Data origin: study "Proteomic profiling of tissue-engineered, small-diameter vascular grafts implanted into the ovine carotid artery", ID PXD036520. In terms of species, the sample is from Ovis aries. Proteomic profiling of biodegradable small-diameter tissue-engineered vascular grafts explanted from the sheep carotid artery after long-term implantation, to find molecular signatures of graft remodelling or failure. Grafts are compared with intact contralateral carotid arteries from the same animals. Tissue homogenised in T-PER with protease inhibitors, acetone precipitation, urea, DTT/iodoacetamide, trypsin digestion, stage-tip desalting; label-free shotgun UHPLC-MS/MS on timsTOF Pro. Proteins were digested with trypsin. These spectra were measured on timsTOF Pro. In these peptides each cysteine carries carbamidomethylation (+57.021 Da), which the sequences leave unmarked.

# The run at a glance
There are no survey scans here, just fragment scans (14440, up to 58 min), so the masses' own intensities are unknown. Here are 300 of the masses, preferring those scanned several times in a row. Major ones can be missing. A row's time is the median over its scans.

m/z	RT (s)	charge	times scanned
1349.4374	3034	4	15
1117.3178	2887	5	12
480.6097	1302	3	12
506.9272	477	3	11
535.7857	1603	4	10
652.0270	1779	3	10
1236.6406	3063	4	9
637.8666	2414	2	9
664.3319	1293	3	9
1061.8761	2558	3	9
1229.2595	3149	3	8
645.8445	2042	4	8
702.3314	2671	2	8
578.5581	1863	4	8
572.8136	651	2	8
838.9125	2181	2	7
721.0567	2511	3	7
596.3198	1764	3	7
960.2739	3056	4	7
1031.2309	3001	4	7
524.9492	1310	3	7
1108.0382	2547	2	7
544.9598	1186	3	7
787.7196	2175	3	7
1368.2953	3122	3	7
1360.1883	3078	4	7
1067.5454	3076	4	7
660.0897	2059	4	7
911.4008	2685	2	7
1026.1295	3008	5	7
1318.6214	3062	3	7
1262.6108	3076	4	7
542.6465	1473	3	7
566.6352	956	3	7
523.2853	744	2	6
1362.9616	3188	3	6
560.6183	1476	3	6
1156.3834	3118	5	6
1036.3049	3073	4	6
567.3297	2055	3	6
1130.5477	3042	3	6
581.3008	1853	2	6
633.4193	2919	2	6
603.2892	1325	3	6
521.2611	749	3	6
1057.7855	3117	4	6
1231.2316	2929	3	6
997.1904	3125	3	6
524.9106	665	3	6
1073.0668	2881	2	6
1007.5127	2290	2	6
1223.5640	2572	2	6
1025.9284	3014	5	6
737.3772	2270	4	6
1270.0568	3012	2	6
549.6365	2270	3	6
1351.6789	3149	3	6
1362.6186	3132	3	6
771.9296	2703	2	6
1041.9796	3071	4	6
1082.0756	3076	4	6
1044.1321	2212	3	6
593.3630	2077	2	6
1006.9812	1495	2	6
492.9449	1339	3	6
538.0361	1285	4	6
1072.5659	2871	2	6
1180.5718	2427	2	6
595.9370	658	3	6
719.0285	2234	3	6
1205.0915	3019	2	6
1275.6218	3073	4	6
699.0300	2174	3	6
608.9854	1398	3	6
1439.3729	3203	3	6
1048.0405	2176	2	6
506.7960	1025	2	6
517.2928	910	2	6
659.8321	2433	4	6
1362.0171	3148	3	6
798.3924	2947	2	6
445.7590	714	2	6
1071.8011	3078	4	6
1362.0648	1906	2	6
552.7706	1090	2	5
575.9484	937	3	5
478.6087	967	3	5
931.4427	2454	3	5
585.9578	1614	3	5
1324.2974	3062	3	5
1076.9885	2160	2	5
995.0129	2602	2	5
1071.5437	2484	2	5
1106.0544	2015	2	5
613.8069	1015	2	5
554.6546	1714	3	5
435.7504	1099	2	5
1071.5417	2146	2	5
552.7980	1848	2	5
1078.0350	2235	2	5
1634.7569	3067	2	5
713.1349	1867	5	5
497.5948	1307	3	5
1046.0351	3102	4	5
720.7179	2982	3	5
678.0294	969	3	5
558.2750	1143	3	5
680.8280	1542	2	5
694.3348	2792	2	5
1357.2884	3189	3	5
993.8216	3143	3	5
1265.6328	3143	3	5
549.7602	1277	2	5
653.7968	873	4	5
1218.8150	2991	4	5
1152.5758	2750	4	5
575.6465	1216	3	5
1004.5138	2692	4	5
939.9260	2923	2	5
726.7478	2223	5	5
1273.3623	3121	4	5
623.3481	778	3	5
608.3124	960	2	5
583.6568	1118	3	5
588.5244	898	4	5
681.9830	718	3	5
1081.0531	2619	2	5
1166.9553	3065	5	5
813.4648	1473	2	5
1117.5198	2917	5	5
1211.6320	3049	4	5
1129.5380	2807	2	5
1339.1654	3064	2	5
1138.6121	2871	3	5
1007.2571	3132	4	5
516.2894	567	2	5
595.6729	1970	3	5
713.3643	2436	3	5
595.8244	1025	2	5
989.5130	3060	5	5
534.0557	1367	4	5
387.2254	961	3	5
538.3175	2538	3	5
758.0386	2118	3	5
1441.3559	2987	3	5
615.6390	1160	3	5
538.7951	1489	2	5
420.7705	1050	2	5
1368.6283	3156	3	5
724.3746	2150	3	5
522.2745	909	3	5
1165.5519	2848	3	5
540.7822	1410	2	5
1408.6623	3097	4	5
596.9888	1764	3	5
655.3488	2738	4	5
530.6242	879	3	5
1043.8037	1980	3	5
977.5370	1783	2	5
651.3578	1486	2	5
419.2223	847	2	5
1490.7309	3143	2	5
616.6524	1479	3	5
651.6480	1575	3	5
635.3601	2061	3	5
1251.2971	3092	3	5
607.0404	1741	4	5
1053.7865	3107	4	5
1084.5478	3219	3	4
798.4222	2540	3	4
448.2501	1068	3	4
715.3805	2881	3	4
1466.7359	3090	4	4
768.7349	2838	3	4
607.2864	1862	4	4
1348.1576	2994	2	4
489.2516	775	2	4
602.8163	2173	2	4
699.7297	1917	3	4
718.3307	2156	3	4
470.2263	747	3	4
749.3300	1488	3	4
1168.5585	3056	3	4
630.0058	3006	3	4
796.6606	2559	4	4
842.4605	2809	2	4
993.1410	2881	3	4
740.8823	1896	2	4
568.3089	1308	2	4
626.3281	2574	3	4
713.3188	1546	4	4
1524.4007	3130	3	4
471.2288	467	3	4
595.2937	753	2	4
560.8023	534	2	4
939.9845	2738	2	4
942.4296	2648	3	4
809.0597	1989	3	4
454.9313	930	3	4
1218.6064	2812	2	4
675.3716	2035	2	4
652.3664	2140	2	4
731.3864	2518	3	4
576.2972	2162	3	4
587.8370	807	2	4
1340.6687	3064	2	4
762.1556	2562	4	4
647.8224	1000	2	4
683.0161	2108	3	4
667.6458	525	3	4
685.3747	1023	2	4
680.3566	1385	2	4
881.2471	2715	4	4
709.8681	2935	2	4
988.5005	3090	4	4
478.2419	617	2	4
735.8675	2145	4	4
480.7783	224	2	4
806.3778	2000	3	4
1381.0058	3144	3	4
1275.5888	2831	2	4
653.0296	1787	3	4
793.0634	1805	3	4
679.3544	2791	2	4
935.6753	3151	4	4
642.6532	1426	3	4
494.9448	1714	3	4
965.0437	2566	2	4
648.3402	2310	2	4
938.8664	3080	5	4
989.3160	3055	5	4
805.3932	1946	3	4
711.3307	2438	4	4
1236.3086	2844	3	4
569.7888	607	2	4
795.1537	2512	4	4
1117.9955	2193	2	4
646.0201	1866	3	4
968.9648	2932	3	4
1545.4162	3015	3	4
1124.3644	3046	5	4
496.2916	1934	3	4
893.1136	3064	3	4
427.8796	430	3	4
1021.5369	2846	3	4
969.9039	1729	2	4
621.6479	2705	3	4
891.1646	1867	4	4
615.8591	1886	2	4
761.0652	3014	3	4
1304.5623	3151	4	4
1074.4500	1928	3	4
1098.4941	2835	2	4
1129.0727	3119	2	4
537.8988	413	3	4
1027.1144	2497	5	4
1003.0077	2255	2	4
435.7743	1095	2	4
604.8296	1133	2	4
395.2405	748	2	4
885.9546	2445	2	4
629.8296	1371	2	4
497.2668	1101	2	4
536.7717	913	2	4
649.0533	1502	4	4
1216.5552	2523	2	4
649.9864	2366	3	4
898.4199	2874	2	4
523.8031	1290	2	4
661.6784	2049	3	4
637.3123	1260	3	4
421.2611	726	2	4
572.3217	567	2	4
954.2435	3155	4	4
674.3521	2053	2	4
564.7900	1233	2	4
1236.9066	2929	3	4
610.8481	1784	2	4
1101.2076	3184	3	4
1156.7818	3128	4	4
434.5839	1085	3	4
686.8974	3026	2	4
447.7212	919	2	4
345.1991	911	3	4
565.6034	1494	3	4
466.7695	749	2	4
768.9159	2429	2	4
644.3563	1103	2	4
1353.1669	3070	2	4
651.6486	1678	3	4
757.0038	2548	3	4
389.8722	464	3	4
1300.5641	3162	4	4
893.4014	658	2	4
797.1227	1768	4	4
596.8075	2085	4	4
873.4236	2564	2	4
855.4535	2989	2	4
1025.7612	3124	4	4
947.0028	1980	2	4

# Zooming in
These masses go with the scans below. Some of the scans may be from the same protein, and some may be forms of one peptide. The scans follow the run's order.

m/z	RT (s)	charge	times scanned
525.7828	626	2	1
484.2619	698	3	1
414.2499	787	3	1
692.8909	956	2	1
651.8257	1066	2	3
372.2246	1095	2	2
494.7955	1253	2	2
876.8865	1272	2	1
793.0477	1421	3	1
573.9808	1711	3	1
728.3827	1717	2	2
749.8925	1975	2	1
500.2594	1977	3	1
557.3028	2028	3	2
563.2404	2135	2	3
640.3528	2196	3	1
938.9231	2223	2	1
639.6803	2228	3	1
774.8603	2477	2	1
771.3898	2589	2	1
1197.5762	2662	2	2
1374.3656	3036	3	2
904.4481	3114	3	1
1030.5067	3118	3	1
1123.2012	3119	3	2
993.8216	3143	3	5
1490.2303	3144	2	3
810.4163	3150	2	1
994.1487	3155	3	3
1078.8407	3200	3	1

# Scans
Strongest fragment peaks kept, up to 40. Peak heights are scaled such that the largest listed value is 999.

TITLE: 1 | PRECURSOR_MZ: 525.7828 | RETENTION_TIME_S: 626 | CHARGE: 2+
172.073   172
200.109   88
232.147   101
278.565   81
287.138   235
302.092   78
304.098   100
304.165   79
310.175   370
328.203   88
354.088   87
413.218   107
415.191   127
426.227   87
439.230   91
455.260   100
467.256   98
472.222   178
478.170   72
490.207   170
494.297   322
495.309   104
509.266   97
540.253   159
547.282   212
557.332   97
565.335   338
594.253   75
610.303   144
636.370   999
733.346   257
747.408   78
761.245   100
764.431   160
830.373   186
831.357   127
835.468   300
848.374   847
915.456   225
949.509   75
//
Proposed sequence: TNAQAAALYK
Match probability: 99%
Identified fragments:
636.370 y6
310.175 y2
565.335 y5
494.297 y4
835.468 y8
287.138 b3
764.431 y7
415.191 b4
747.408 y7-NH3
949.509 y9

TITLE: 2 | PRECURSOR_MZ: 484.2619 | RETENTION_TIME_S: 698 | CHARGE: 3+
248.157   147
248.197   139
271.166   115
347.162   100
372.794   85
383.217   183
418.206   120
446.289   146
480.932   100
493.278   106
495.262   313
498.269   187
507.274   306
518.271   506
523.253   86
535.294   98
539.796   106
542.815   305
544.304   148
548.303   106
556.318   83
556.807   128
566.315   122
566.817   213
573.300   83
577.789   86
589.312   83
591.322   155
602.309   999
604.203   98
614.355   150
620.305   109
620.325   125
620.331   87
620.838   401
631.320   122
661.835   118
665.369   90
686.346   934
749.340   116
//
Proposed sequence: IRETADFRVDTK
Match probability: 90%
Identified fragments:
602.309 b10^2+
686.346 b6
518.271 int DFRV
495.262 b8^2+
383.217 y6^2+
248.157 y2

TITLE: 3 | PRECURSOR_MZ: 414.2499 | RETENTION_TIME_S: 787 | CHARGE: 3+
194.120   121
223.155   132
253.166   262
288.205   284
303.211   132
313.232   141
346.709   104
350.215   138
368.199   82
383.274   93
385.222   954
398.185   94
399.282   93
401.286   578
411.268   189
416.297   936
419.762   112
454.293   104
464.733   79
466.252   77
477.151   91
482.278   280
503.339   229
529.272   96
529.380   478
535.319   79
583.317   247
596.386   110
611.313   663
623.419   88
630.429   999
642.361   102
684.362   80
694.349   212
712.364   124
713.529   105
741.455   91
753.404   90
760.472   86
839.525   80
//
Proposed sequence: LRDPETLIRK
Match probability: 99%
Identified fragments:
630.429 y5
385.222 b3
416.297 y3
611.313 b5
529.380 y4
482.278 b4
253.166 b2-NH3
583.317 a5
694.349 b6-H2O
303.211 y2
712.364 b6
419.762 y7-H2O^2+
383.274 int LIR
741.455 y6-H2O
368.199 b3-NH3
684.362 a6

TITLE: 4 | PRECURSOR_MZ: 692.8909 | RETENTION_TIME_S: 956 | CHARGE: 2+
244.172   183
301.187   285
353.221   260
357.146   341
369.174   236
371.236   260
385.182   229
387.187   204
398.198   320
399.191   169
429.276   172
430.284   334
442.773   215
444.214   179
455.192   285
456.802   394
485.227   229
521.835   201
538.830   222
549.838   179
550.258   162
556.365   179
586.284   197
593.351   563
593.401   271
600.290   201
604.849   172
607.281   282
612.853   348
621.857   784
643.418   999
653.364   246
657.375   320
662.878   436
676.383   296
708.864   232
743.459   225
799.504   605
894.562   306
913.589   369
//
Proposed sequence: AAGSGELGVTIKGPK
Match probability: 99%
Identified fragments:
643.418 y6
621.857 y13^2+
799.504 y8
593.351 y12^2+
456.802 y9^2+
612.853 y13-H2O^2+
657.375 y14^2+
894.562 y9-H2O
301.187 y3
455.192 b6-H2O
387.187 int SGEL
586.284 b7
549.838 y11^2+
429.276 y4

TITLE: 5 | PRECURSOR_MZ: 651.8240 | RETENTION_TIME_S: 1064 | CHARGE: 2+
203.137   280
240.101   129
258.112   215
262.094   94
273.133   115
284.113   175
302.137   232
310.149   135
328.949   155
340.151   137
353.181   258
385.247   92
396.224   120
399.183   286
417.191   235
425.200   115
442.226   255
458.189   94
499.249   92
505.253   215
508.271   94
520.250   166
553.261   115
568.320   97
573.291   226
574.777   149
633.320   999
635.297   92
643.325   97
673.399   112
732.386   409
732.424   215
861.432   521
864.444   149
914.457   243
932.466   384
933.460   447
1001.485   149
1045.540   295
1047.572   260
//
Proposed sequence: EQLAEVQAQMR
Match probability: 99%
Identified fragments:
633.320 y5
861.432 y7
732.386 y6
932.466 y8
1045.540 y9
353.181 b3-H2O
442.226 b4
914.457 y8-H2O
417.191 y3-NH3
258.112 b2
505.253 y4
240.101 b2-H2O
425.200 b4-NH3
553.261 b5-H2O
643.325 precursor-NH3^2+

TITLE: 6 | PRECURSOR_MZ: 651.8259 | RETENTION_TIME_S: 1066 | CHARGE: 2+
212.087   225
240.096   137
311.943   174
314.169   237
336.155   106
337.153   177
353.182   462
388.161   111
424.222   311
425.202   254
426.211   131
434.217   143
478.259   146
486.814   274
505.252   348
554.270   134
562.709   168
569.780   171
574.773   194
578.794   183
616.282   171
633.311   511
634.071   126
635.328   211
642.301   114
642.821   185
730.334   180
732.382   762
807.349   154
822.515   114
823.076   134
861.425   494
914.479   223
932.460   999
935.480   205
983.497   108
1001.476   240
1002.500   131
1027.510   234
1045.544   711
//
Same precursor as scan 5 and at about the same time. The peaks in common include that scan's y4, y5, y6, y7, y8 and y9.
Proposed sequence: EQLAEVQAQMR
Match probability: 99%
Identified fragments:
932.460 y8
732.382 y6
1045.544 y9
633.311 y5
861.425 y7
353.182 b3-H2O
505.252 y4
424.222 b4-H2O
425.202 b4-NH3
314.169 int LAE
642.821 precursor-H2O^2+
578.794 y10-NH3^2+
616.282 y5-NH3
434.217 y3
240.096 b2-H2O

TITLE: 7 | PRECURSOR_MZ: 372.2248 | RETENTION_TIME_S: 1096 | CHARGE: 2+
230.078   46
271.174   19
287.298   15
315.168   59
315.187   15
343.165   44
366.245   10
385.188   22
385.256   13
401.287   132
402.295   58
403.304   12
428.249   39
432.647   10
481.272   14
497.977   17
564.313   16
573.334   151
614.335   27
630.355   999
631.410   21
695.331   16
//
Proposed sequence: LGGDLLR
Match probability: 95%
Identified fragments:
630.355 y6
573.334 y5
401.287 y3
315.168 a4
230.078 int GGD
343.165 b4
271.174 y2-NH3

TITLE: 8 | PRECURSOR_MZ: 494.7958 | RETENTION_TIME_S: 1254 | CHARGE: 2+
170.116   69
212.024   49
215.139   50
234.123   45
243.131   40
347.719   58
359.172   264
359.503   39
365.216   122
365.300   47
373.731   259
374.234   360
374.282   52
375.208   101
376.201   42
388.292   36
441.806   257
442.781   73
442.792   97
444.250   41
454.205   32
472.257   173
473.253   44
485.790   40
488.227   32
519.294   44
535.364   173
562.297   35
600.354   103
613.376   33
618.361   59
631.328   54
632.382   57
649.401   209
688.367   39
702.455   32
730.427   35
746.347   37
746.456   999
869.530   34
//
Proposed sequence: ELPNFLKK
Match probability: 95%
Identified fragments:
746.456 y6
359.172 int PNF
373.731 y6^2+
649.401 y5
472.257 int LPNF
535.364 y4
365.216 y6-NH3^2+
600.354 int PNFLK
632.382 y5-NH3
215.139 a2
243.131 b2
485.790 precursor-H2O^2+
388.292 y3

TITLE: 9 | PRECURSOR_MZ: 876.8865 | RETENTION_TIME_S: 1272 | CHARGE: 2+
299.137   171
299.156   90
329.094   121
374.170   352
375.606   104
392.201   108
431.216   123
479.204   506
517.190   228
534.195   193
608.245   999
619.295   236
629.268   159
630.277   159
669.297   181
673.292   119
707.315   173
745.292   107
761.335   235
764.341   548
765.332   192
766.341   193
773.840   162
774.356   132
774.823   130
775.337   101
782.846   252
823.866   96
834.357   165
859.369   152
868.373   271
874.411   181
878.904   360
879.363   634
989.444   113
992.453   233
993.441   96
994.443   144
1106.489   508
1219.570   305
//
Proposed sequence: STQGCLNLDGVECSGR
Match probability: 99%
Identified fragments:
608.245 y5
879.363 y8
764.341 y7
1106.489 y10
479.204 y4
374.170 b4
1219.570 y11
868.373 precursor-NH3^2+
782.846 y14^2+
761.335 b7
992.453 y9
534.195 b5
874.411 b8
707.315 y6
299.137 b3-H2O
773.840 y14-H2O^2+
629.268 b6-H2O
989.444 b9

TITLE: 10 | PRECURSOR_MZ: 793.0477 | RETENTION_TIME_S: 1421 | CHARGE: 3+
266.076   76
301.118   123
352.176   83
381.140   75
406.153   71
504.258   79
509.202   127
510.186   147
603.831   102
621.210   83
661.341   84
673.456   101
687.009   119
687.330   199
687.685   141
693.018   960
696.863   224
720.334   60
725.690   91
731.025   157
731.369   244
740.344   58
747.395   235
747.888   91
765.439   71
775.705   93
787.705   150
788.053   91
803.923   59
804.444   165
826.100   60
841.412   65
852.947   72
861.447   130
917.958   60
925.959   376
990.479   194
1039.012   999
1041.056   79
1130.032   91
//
Proposed sequence: EGNPEEDLTADRTNAQAAALYK
Match probability: 90%
Identified fragments:
1039.012 y19^2+
925.959 y17^2+
747.395 y14^2+
696.863 y13^2+
990.479 y18^2+
731.025 y20^3+
510.186 b5-NH3
861.447 y16^2+
509.202 b5-H2O
301.118 b3
603.831 y11^2+
661.341 y12^2+
381.140 b4-NH3
852.947 y16-NH3^2+
803.923 y15^2+

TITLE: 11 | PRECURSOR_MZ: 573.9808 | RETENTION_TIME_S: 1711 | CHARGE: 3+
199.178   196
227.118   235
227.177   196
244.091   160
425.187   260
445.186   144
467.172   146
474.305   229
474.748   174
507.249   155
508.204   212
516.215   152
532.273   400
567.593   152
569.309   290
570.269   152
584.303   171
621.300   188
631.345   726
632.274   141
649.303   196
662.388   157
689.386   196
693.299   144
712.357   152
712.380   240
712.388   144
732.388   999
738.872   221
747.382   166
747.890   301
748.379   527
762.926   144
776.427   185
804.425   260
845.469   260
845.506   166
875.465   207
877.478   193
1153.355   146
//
Proposed sequence: ILAGDKNYITVDELR
Match probability: 90%
Identified fragments:
732.388 y6
631.345 y5
532.273 y4
845.469 y7
738.872 y13-NH3^2+
875.465 b8
199.178 a2
227.177 b2
747.382 y13^2+
244.091 int AGD
712.388 b7

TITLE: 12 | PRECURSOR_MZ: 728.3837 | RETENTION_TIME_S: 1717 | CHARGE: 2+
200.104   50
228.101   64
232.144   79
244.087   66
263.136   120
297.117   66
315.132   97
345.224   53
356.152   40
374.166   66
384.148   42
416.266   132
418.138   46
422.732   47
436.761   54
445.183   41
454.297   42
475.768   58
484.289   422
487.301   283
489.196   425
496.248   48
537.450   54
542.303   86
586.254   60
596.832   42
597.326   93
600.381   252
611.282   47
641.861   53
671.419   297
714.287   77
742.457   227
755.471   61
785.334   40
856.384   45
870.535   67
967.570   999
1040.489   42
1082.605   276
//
Proposed sequence: SSAQDPQAALAALGR
Match probability: 99%
Identified fragments:
967.570 y10
489.196 b5
484.289 y10^2+
671.419 y7
487.301 y5
1082.605 y11
600.381 y6
742.457 y8
416.266 y4
315.132 int AQD
597.326 y12-NH3^2+
232.144 y2
374.166 b4
228.101 b3-H2O
586.254 b6
475.768 y10-NH3^2+
345.224 y3
200.104 int AQ
856.384 b9
596.832 y12-H2O^2+
1040.489 b11
356.152 b4-H2O
785.334 b8

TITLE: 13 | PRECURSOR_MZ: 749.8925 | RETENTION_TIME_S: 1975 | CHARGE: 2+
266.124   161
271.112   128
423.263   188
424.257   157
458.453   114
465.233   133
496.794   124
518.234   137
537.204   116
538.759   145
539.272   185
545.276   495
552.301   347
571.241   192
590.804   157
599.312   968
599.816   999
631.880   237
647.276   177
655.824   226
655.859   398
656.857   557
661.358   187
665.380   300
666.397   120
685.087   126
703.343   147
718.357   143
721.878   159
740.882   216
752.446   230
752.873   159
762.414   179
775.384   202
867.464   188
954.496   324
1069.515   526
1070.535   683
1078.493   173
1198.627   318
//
Proposed sequence: GMLKDSAMLEYLK
Match probability: 90%
Identified fragments:
599.816 y10^2+ isotope
599.312 y10^2+
1069.515 y9
545.276 b5
655.859 y11^2+
552.301 y4
954.496 y8
665.380 y5
740.882 precursor-H2O^2+
423.263 y3
867.464 y7
590.804 y10-NH3^2+
703.343 b7
538.759 b10^2+
465.233 b9-H2O^2+

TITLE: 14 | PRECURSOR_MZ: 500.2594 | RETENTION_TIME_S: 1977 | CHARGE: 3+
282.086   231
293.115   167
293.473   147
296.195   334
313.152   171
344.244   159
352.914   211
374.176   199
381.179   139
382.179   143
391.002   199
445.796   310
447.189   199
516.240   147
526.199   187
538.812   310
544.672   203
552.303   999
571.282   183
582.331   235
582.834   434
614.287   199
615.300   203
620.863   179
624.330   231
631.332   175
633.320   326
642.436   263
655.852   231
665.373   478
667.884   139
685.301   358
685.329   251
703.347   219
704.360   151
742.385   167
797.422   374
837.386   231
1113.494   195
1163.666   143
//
Same neutral mass as scan 13, at another charge and at about the same time. Shared peaks include that scan's b7, y4 and y11^2+.
Proposed sequence: GMLKDSAMLEYLK
Match probability: 90%
Identified fragments:
552.303 y4
685.329 b7-H2O
655.852 y11^2+
703.347 b7
614.287 b6-H2O

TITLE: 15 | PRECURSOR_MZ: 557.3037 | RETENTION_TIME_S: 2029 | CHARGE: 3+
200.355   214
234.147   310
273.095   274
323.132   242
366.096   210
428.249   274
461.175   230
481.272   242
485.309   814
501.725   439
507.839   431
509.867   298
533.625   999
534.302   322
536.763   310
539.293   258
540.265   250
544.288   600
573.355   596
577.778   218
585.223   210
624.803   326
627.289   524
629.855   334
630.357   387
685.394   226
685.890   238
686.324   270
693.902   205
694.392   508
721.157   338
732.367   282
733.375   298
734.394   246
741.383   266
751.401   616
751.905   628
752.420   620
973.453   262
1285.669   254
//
Proposed sequence: APDQDEIRFLPGLAK
Match probability: 85%
Identified fragments:
533.625 y14^3+
485.309 y5
751.905 y13^2+ isotope
751.401 y13^2+
630.357 y11^2+ isotope
629.855 y11^2+
536.763 b9^2+
693.902 y12^2+

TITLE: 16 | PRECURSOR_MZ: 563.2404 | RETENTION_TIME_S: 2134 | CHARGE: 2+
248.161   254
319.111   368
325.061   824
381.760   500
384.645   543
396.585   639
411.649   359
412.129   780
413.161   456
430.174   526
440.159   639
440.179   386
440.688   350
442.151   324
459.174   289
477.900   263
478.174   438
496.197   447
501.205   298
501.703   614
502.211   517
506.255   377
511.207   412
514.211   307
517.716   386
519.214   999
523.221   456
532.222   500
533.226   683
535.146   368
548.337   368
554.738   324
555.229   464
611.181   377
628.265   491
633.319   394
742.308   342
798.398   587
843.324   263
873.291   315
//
Proposed sequence: unknown

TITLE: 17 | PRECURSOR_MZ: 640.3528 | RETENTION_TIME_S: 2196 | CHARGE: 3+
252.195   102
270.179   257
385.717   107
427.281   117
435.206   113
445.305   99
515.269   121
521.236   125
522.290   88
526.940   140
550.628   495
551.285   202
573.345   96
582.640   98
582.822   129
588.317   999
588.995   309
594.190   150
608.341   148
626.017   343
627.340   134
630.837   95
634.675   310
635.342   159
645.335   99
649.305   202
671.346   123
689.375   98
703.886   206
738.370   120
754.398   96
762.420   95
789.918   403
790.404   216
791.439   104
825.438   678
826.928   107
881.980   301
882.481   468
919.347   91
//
Proposed sequence: (carb)-ILAGDKNYITVDELRR
Match probability: 35%
Identified fragments:
588.317 y15^3+
825.438 y14^2+
882.481 y15^2+ isotope
789.918 y13^2+
634.675 precursor-NH3^3+
881.980 y15^2+
270.179 b2
703.886 y11^2+
582.822 y9^2+
521.236 int DKNY
671.346 y5-NH3
738.370 b13^2+
427.281 y3-NH3
385.717 y6-NH3^2+
573.345 y4
630.837 y10-H2O^2+

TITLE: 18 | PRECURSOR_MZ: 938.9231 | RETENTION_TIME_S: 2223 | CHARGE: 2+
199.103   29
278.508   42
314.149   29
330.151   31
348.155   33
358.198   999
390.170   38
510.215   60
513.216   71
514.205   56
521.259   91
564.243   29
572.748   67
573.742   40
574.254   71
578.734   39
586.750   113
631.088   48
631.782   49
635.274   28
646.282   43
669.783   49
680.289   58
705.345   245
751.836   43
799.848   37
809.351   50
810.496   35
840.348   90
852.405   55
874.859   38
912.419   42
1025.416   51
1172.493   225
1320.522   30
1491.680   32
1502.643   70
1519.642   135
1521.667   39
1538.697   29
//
Proposed sequence: NSGNHCGIANFPSYPEI
Match probability: 90%
Identified fragments:
358.198 y3
705.345 y6
1172.493 b11
1519.642 b14
586.750 b11^2+
521.259 y4
840.348 b8
513.216 b10^2+
574.254 int PSYPE
510.215 b5
852.405 y7
1025.416 b10
669.783 b13-H2O^2+
390.170 int YPE
799.848 b15-H2O^2+
348.155 int PSY
635.274 b12^2+

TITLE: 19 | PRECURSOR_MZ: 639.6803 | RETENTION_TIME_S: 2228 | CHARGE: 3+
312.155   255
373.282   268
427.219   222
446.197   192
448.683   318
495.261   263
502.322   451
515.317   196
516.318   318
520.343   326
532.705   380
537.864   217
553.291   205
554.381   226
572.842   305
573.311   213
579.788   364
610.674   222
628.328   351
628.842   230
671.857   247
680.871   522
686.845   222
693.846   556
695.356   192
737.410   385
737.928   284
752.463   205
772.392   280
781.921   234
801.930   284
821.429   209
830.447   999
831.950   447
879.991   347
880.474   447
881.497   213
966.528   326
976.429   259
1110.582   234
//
Proposed sequence: SAVGELSEDSKNVVELIK
Match probability: 99%
Identified fragments:
830.447 y15^2+
680.871 y12^2+
502.322 y4
737.410 y13^2+
879.991 y16^2+
572.842 y10^2+
801.930 y14^2+
373.282 y3
671.857 y12-H2O^2+
628.842 y11-NH3^2+
821.429 y15-H2O^2+
515.317 y9^2+

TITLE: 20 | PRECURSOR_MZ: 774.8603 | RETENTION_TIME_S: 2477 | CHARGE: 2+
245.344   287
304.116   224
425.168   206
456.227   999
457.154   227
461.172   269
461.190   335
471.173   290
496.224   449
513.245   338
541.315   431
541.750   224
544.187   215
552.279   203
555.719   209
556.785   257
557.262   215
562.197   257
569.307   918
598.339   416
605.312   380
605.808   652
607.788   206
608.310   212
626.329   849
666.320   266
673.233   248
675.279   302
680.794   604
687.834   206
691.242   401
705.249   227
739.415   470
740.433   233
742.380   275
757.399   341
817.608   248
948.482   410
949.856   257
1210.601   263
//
Proposed sequence: GIPNMLLSDEETET
Match probability: 60%
Identified fragments:
626.329 b6
739.415 b7
496.224 b5-NH3
598.339 a6
513.245 b5
461.190 y4-H2O
705.249 y6-H2O

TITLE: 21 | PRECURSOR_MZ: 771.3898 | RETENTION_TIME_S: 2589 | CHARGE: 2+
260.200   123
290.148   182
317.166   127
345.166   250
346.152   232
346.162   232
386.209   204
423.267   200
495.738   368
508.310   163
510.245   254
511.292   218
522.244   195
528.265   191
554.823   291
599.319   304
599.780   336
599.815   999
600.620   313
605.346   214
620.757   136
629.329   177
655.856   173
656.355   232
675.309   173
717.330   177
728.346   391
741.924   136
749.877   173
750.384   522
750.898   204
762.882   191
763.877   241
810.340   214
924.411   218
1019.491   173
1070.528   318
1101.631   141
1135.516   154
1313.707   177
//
Relative to scan 13, this peptide measures about 42.99 Da heavier. The peaks in common include that scan's y3, y10^2+ and y11^2+.
Proposed sequence: (carb)-GMLKDSAMLEYLK
Match probability: 85%
Identified fragments:
728.346 b7-H2O
495.738 b9^2+
599.319 y10^2+
345.166 b3
656.355 y11^2+ isotope
423.267 y3
762.882 precursor-NH3^2+
655.856 y11^2+
675.309 b6
317.166 a3
260.200 y2

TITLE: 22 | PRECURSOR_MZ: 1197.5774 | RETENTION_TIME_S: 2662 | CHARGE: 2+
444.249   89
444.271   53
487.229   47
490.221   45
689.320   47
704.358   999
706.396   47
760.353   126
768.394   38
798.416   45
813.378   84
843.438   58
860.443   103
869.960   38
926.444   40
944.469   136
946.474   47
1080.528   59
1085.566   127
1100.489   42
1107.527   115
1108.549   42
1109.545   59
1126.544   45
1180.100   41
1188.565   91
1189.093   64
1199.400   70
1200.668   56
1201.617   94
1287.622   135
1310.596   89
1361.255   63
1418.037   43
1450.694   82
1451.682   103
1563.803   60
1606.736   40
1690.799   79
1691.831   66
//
Proposed sequence: SGPFELEALYSDPQGVPYPEAK
Match probability: 90%
Identified fragments:
704.358 y6
944.469 b9
1287.622 y12
1085.566 y10
760.353 b7
1107.527 b10
860.443 y8
1188.565 precursor-H2O^2+
444.249 y4
813.378 b8-H2O
1450.694 y13
1690.799 b16
843.438 y8-NH3
926.444 b9-H2O

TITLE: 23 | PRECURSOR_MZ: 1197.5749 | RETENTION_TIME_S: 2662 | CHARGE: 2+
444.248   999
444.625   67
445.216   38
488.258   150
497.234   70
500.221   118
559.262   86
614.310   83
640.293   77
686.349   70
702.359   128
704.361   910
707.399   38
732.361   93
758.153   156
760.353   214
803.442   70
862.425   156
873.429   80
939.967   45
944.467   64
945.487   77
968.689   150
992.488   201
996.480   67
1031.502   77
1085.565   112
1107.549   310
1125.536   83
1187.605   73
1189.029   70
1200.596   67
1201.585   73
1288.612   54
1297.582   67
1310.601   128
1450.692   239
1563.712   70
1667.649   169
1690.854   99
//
Same precursor as scan 22 and at about the same time. Recurring here: that scan's b7, b9, b10, y4, y6, y10 and y13.
Proposed sequence: SGPFELEALYSDPQGVPYPEAK
Match probability: 90%
Identified fragments:
444.248 y4
704.361 y6
1107.549 b10
1450.692 y13
760.353 b7
500.221 b5-H2O
1085.565 y10
732.361 a7
1125.536 y20^2+
873.429 y16-H2O^2+
686.349 y6-H2O
803.442 y7
1200.596 y11
944.467 b9

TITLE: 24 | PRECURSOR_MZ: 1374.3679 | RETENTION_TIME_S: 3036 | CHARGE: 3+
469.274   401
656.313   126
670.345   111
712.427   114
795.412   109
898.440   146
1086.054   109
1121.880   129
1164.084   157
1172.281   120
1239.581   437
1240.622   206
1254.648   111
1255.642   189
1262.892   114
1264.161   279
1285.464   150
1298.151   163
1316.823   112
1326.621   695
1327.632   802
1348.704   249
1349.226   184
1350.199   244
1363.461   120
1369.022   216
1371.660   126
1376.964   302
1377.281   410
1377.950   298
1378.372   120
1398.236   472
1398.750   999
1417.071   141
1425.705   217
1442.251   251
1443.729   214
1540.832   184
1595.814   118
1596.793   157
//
Proposed sequence: ALNEFHLGTVLTTDNPDLFINSIGLVSPVEEDSNPQPK
Match probability: 60%
Identified fragments:
1398.750 b26^2+ isotope
1327.632 y12 isotope
1326.621 y12
1398.236 b26^2+
1239.581 y11
469.274 y4
1348.704 b25^2+
1425.705 y13
898.440 y17^2+
1595.814 y15
670.345 y6
1254.648 b23-H2O^2+

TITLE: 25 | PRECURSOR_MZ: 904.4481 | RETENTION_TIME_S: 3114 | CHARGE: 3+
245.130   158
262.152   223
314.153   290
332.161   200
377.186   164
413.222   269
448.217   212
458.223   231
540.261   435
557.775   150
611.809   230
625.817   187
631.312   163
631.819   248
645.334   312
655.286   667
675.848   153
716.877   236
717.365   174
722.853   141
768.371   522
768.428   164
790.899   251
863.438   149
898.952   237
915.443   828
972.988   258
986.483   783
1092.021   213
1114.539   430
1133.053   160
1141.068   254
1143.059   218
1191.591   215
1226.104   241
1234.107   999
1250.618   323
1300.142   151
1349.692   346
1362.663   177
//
Proposed sequence: IMSVVDPNHSGLVTFQAFIDFMSR
Match probability: 99%
Identified fragments:
1234.107 y22^2+
915.443 y7
986.483 y8
655.286 y5
768.371 y6
540.261 y4
1114.539 y9
1349.692 b13
1250.618 b12
645.334 b6
314.153 b3-H2O
413.222 b4-H2O
1141.068 y20^2+
790.899 b15-NH3^2+
631.819 y10^2+ isotope
898.952 b17^2+
716.877 b14-H2O^2+
458.223 y7^2+
262.152 y2
448.217 int TFQA
332.161 b3
625.817 b12^2+
1362.663 y11
717.365 b14-NH3^2+
377.186 int TFQ
631.312 y10^2+
245.130 b2
557.775 y9^2+
863.438 b16^2+
722.853 y12-NH3^2+

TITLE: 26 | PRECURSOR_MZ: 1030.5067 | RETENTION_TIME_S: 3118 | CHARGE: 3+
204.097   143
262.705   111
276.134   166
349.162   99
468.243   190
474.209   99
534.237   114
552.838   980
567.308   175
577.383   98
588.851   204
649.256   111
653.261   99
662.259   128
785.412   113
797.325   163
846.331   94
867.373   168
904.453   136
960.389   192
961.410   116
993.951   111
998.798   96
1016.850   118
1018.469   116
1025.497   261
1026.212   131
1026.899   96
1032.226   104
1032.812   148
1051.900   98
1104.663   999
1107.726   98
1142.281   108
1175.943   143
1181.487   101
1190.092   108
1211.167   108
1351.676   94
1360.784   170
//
Proposed sequence: GFADQFMYEYSINYGQAPLTLLVGYTK
Match probability: 90%
Identified fragments:
1104.663 y10
552.838 y10^2+
960.389 b8
468.243 y4
567.308 y5
1360.784 y13
276.134 b3
797.325 b7
649.256 b6-NH3

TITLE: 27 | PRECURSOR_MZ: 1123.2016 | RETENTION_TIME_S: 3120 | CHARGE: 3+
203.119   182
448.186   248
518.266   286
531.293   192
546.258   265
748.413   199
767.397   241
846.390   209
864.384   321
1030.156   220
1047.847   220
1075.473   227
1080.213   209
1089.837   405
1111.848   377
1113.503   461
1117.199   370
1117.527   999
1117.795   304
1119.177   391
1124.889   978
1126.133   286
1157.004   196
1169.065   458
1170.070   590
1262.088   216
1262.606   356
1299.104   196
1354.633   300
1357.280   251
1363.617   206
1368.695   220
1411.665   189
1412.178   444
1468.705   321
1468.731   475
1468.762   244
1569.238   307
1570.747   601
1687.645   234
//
Proposed sequence: MVSDINNAWGCLEQAEKGYEEWLLNEIR
Match probability: 60%
Identified fragments:
1117.527 precursor-NH3^3+
1169.065 y19^2+
1412.178 y23^2+ isotope
1117.199 precursor-H2O^3+
1569.238 y26^2+
1354.633 y22^2+
518.266 a5
546.258 b5
1075.473 b19-NH3^2+
1262.088 y20^2+
531.293 y4
1411.665 y23^2+
203.119 a2

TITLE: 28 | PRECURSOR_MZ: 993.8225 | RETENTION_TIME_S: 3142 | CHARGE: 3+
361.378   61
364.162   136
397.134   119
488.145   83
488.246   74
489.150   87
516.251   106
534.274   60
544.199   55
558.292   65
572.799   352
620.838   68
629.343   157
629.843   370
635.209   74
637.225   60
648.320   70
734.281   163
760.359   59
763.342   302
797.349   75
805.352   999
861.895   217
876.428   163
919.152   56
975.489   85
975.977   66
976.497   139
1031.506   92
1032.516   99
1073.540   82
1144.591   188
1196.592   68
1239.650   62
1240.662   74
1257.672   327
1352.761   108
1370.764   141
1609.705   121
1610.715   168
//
Proposed sequence: LADSSPFALELLIPDDCFVLDNGLCGK
Match probability: 90%
Identified fragments:
805.352 y14^2+
1257.672 b12
763.342 y7
861.895 y15^2+
1144.591 b11
1610.715 y14 isotope
734.281 int PDDCFV
876.428 y8
1370.764 b13
364.162 y3
1609.705 y14
1352.761 b13-H2O
1032.516 b10 isotope
1031.506 b10
975.489 y9
488.145 int PDDC
488.246 y9^2+
1240.662 b12-H2O isotope
648.320 y6
1196.592 y21-NH3^2+
558.292 int PFALE
1239.650 b12-H2O
534.274 y5

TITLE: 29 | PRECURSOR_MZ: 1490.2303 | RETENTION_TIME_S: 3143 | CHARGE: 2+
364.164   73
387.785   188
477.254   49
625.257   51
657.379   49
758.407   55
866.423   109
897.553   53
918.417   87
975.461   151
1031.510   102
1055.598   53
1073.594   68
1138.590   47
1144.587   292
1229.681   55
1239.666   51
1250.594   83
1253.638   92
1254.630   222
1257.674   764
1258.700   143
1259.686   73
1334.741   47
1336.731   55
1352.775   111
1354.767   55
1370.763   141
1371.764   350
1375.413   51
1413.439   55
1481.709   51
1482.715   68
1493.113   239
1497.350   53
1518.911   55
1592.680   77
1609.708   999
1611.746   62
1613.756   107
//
The same neutral mass as scan 28, at another charge and at about the same time. Shared peaks include scan 28's b10, b11, b12, b13, y3 and y14.
Proposed sequence: LADSSPFALELLIPDDCFVLDNGLCGK
Match probability: 90%
Identified fragments:
1609.708 y14
1257.674 b12
1144.587 b11
1370.763 b13
1352.775 b13-H2O
1031.510 b10
1253.638 y22^2+
1592.680 y14-NH3
364.164 y3
1229.681 a12
1239.666 b12-H2O
1481.709 precursor-NH3^2+
477.254 y4

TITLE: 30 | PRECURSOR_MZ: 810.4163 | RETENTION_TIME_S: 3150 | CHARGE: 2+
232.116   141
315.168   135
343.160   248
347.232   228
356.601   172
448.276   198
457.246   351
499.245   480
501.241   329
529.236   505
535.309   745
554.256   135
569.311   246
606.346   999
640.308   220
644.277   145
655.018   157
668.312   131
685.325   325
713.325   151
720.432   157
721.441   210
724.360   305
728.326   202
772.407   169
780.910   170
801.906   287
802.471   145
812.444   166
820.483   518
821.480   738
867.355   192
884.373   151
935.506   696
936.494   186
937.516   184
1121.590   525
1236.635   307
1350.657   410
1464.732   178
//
Proposed sequence: no peptide assigned

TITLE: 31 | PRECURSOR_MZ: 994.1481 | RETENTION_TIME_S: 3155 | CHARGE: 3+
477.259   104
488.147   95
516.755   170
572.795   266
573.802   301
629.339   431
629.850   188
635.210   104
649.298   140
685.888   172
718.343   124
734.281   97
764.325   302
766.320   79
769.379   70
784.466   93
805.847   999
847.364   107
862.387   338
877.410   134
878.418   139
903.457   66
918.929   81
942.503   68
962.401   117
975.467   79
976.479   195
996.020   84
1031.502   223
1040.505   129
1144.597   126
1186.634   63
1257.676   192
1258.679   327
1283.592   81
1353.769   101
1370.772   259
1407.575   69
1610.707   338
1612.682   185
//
Against scan 29, this peptide measures about 0.98 Da heavier. Recurring here: scan 29's b10, b11, b12 and b13.
Proposed sequence: LADSSPFALELLIPDDCFVLDN(deam)GLCGK
Match probability: 85%
Identified fragments:
805.847 y14^2+
862.387 y15^2+
764.325 y7
1370.772 b13
1031.502 b10
976.479 y9
1257.676 b12
649.298 y6
878.418 y8 isotope
877.410 y8
1144.597 b11
718.343 b7
635.210 int PDDCF
734.281 int PDDCFV
488.147 int PDDC
918.929 y16^2+
1283.592 y11
975.467 y17^2+

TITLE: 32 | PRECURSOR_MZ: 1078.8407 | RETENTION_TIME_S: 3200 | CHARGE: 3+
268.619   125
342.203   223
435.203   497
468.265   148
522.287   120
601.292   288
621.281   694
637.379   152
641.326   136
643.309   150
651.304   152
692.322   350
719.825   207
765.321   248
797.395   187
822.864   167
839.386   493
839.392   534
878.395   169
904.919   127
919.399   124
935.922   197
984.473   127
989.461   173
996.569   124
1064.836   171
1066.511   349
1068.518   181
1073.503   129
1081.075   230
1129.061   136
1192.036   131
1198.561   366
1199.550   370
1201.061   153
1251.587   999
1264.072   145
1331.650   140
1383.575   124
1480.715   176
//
Proposed sequence: VLSWDSFNTGDCFILDLGQNIFAWCGAK
Match probability: 90%
Identified fragments:
1251.587 y11
621.281 y5
435.203 y4
839.386 y7
692.322 y6
1066.511 y9
601.292 b5
342.203 int ILD
468.265 b4-H2O
1192.036 y21-NH3^2+

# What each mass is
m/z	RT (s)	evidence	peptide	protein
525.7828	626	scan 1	TNAQAAALYK	CAPG
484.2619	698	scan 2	IRETADFRVDTK	FLNB
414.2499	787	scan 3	LRDPETLIRK	S100A9
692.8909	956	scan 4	AAGSGELGVTIKGPK	FLNB
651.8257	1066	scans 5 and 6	EQLAEVQAQMR	Hexokinase-3 (A0A836A3L7)
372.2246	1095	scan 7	LGGDLLR	ITGB2
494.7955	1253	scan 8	ELPNFLKK	S100A9
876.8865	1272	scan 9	STQGCLNLDGVECSGR	ITGB2
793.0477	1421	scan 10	EGNPEEDLTADRTNAQAAALYK	CAPG
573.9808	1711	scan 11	ILAGDKNYITVDELR	Uncharacterized protein (A0A6P7E9J3)
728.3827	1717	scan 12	SSAQDPQAALAALGR	Valine--tRNA ligase (A0A836CS66)
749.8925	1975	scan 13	GMLKDSAMLEYLK	FERM domain-containing protein (A0A836CZM5)
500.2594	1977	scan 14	GMLKDSAMLEYLK	FERM domain-containing protein (A0A836CZM5)
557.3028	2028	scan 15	APDQDEIRFLPGLAK	Carboxypeptidase (A0A836A4G6)
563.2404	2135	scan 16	unknown	-
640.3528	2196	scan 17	(carb)-ILAGDKNYITVDELRR (only a guess)	Uncharacterized protein (A0A6P7E9J3), if the peptide is right
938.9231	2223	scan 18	NSGNHCGIANFPSYPEI	Aryl hydrocarbon receptor nuclear translocator (A0A836D8A4)
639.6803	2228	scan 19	SAVGELSEDSKNVVELIK	ITGB2
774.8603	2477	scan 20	GIPNMLLSDEETET (uncertain)	TRMT112, if the peptide is right
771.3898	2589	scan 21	(carb)-GMLKDSAMLEYLK	FERM domain-containing protein (A0A836CZM5)
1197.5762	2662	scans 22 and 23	SGPFELEALYSDPQGVPYPEAK	Heat shock protein 105 kDa (A0A6P3YN82)
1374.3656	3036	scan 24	ALNEFHLGTVLTTDNPDLFINSIGLVSPVEEDSNPQPK (uncertain)	PCYOX1, if the peptide is right
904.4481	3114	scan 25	IMSVVDPNHSGLVTFQAFIDFMSR	a variant or close relative of Uncharacterized protein (A0A6P7E9J3)
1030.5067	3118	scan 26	GFADQFMYEYSINYGQAPLTLLVGYTK	GC vitamin D binding protein (A0AC11ANI3)
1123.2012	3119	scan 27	MVSDINNAWGCLEQAEKGYEEWLLNEIR (uncertain)	Uncharacterized protein (A0A6P7E9J3), if the peptide is right
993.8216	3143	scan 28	LADSSPFALELLIPDDCFVLDNGLCGK	CAPG
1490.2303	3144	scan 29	LADSSPFALELLIPDDCFVLDNGLCGK	CAPG
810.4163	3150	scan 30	unknown	-
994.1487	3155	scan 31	LADSSPFALELLIPDDCFVLDN(deam)GLCGK	CAPG
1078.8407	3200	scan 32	VLSWDSFNTGDCFILDLGQNIFAWCGAK	CAPG

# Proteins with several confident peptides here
- Scans 1, 10, 28, 29, 31 and 32: 4 peptides of Capping actin protein, gelsolin like (CAPG, A0AC11ECV7). These scans cover residues 200-227, 278-299 and 312-338 of its 394 residues.
- Scans 2 and 4: 2 peptides of Filamin B (FLNB, A0AC11BH15). These scans cover residues 469-495 of its 2633 residues.
- Scans 3 and 8: 2 peptides of Uncharacterized protein (S100A9, A0AC11AM00). These scans cover residues 26-35 and 44-51 of its 149 residues.
- Scans 7, 9 and 19: 3 peptides of Integrin beta-2 (ITGB2, Q6ECI6). These scans cover residues 149-155, 340-357 and 578-593 of its 770 residues.
- Scans 11 and 25: 2 peptides of Uncharacterized protein (JEQ12_018405, A0A6P7E9J3) or of its close relatives. Scans 17 and 27 may belong here too.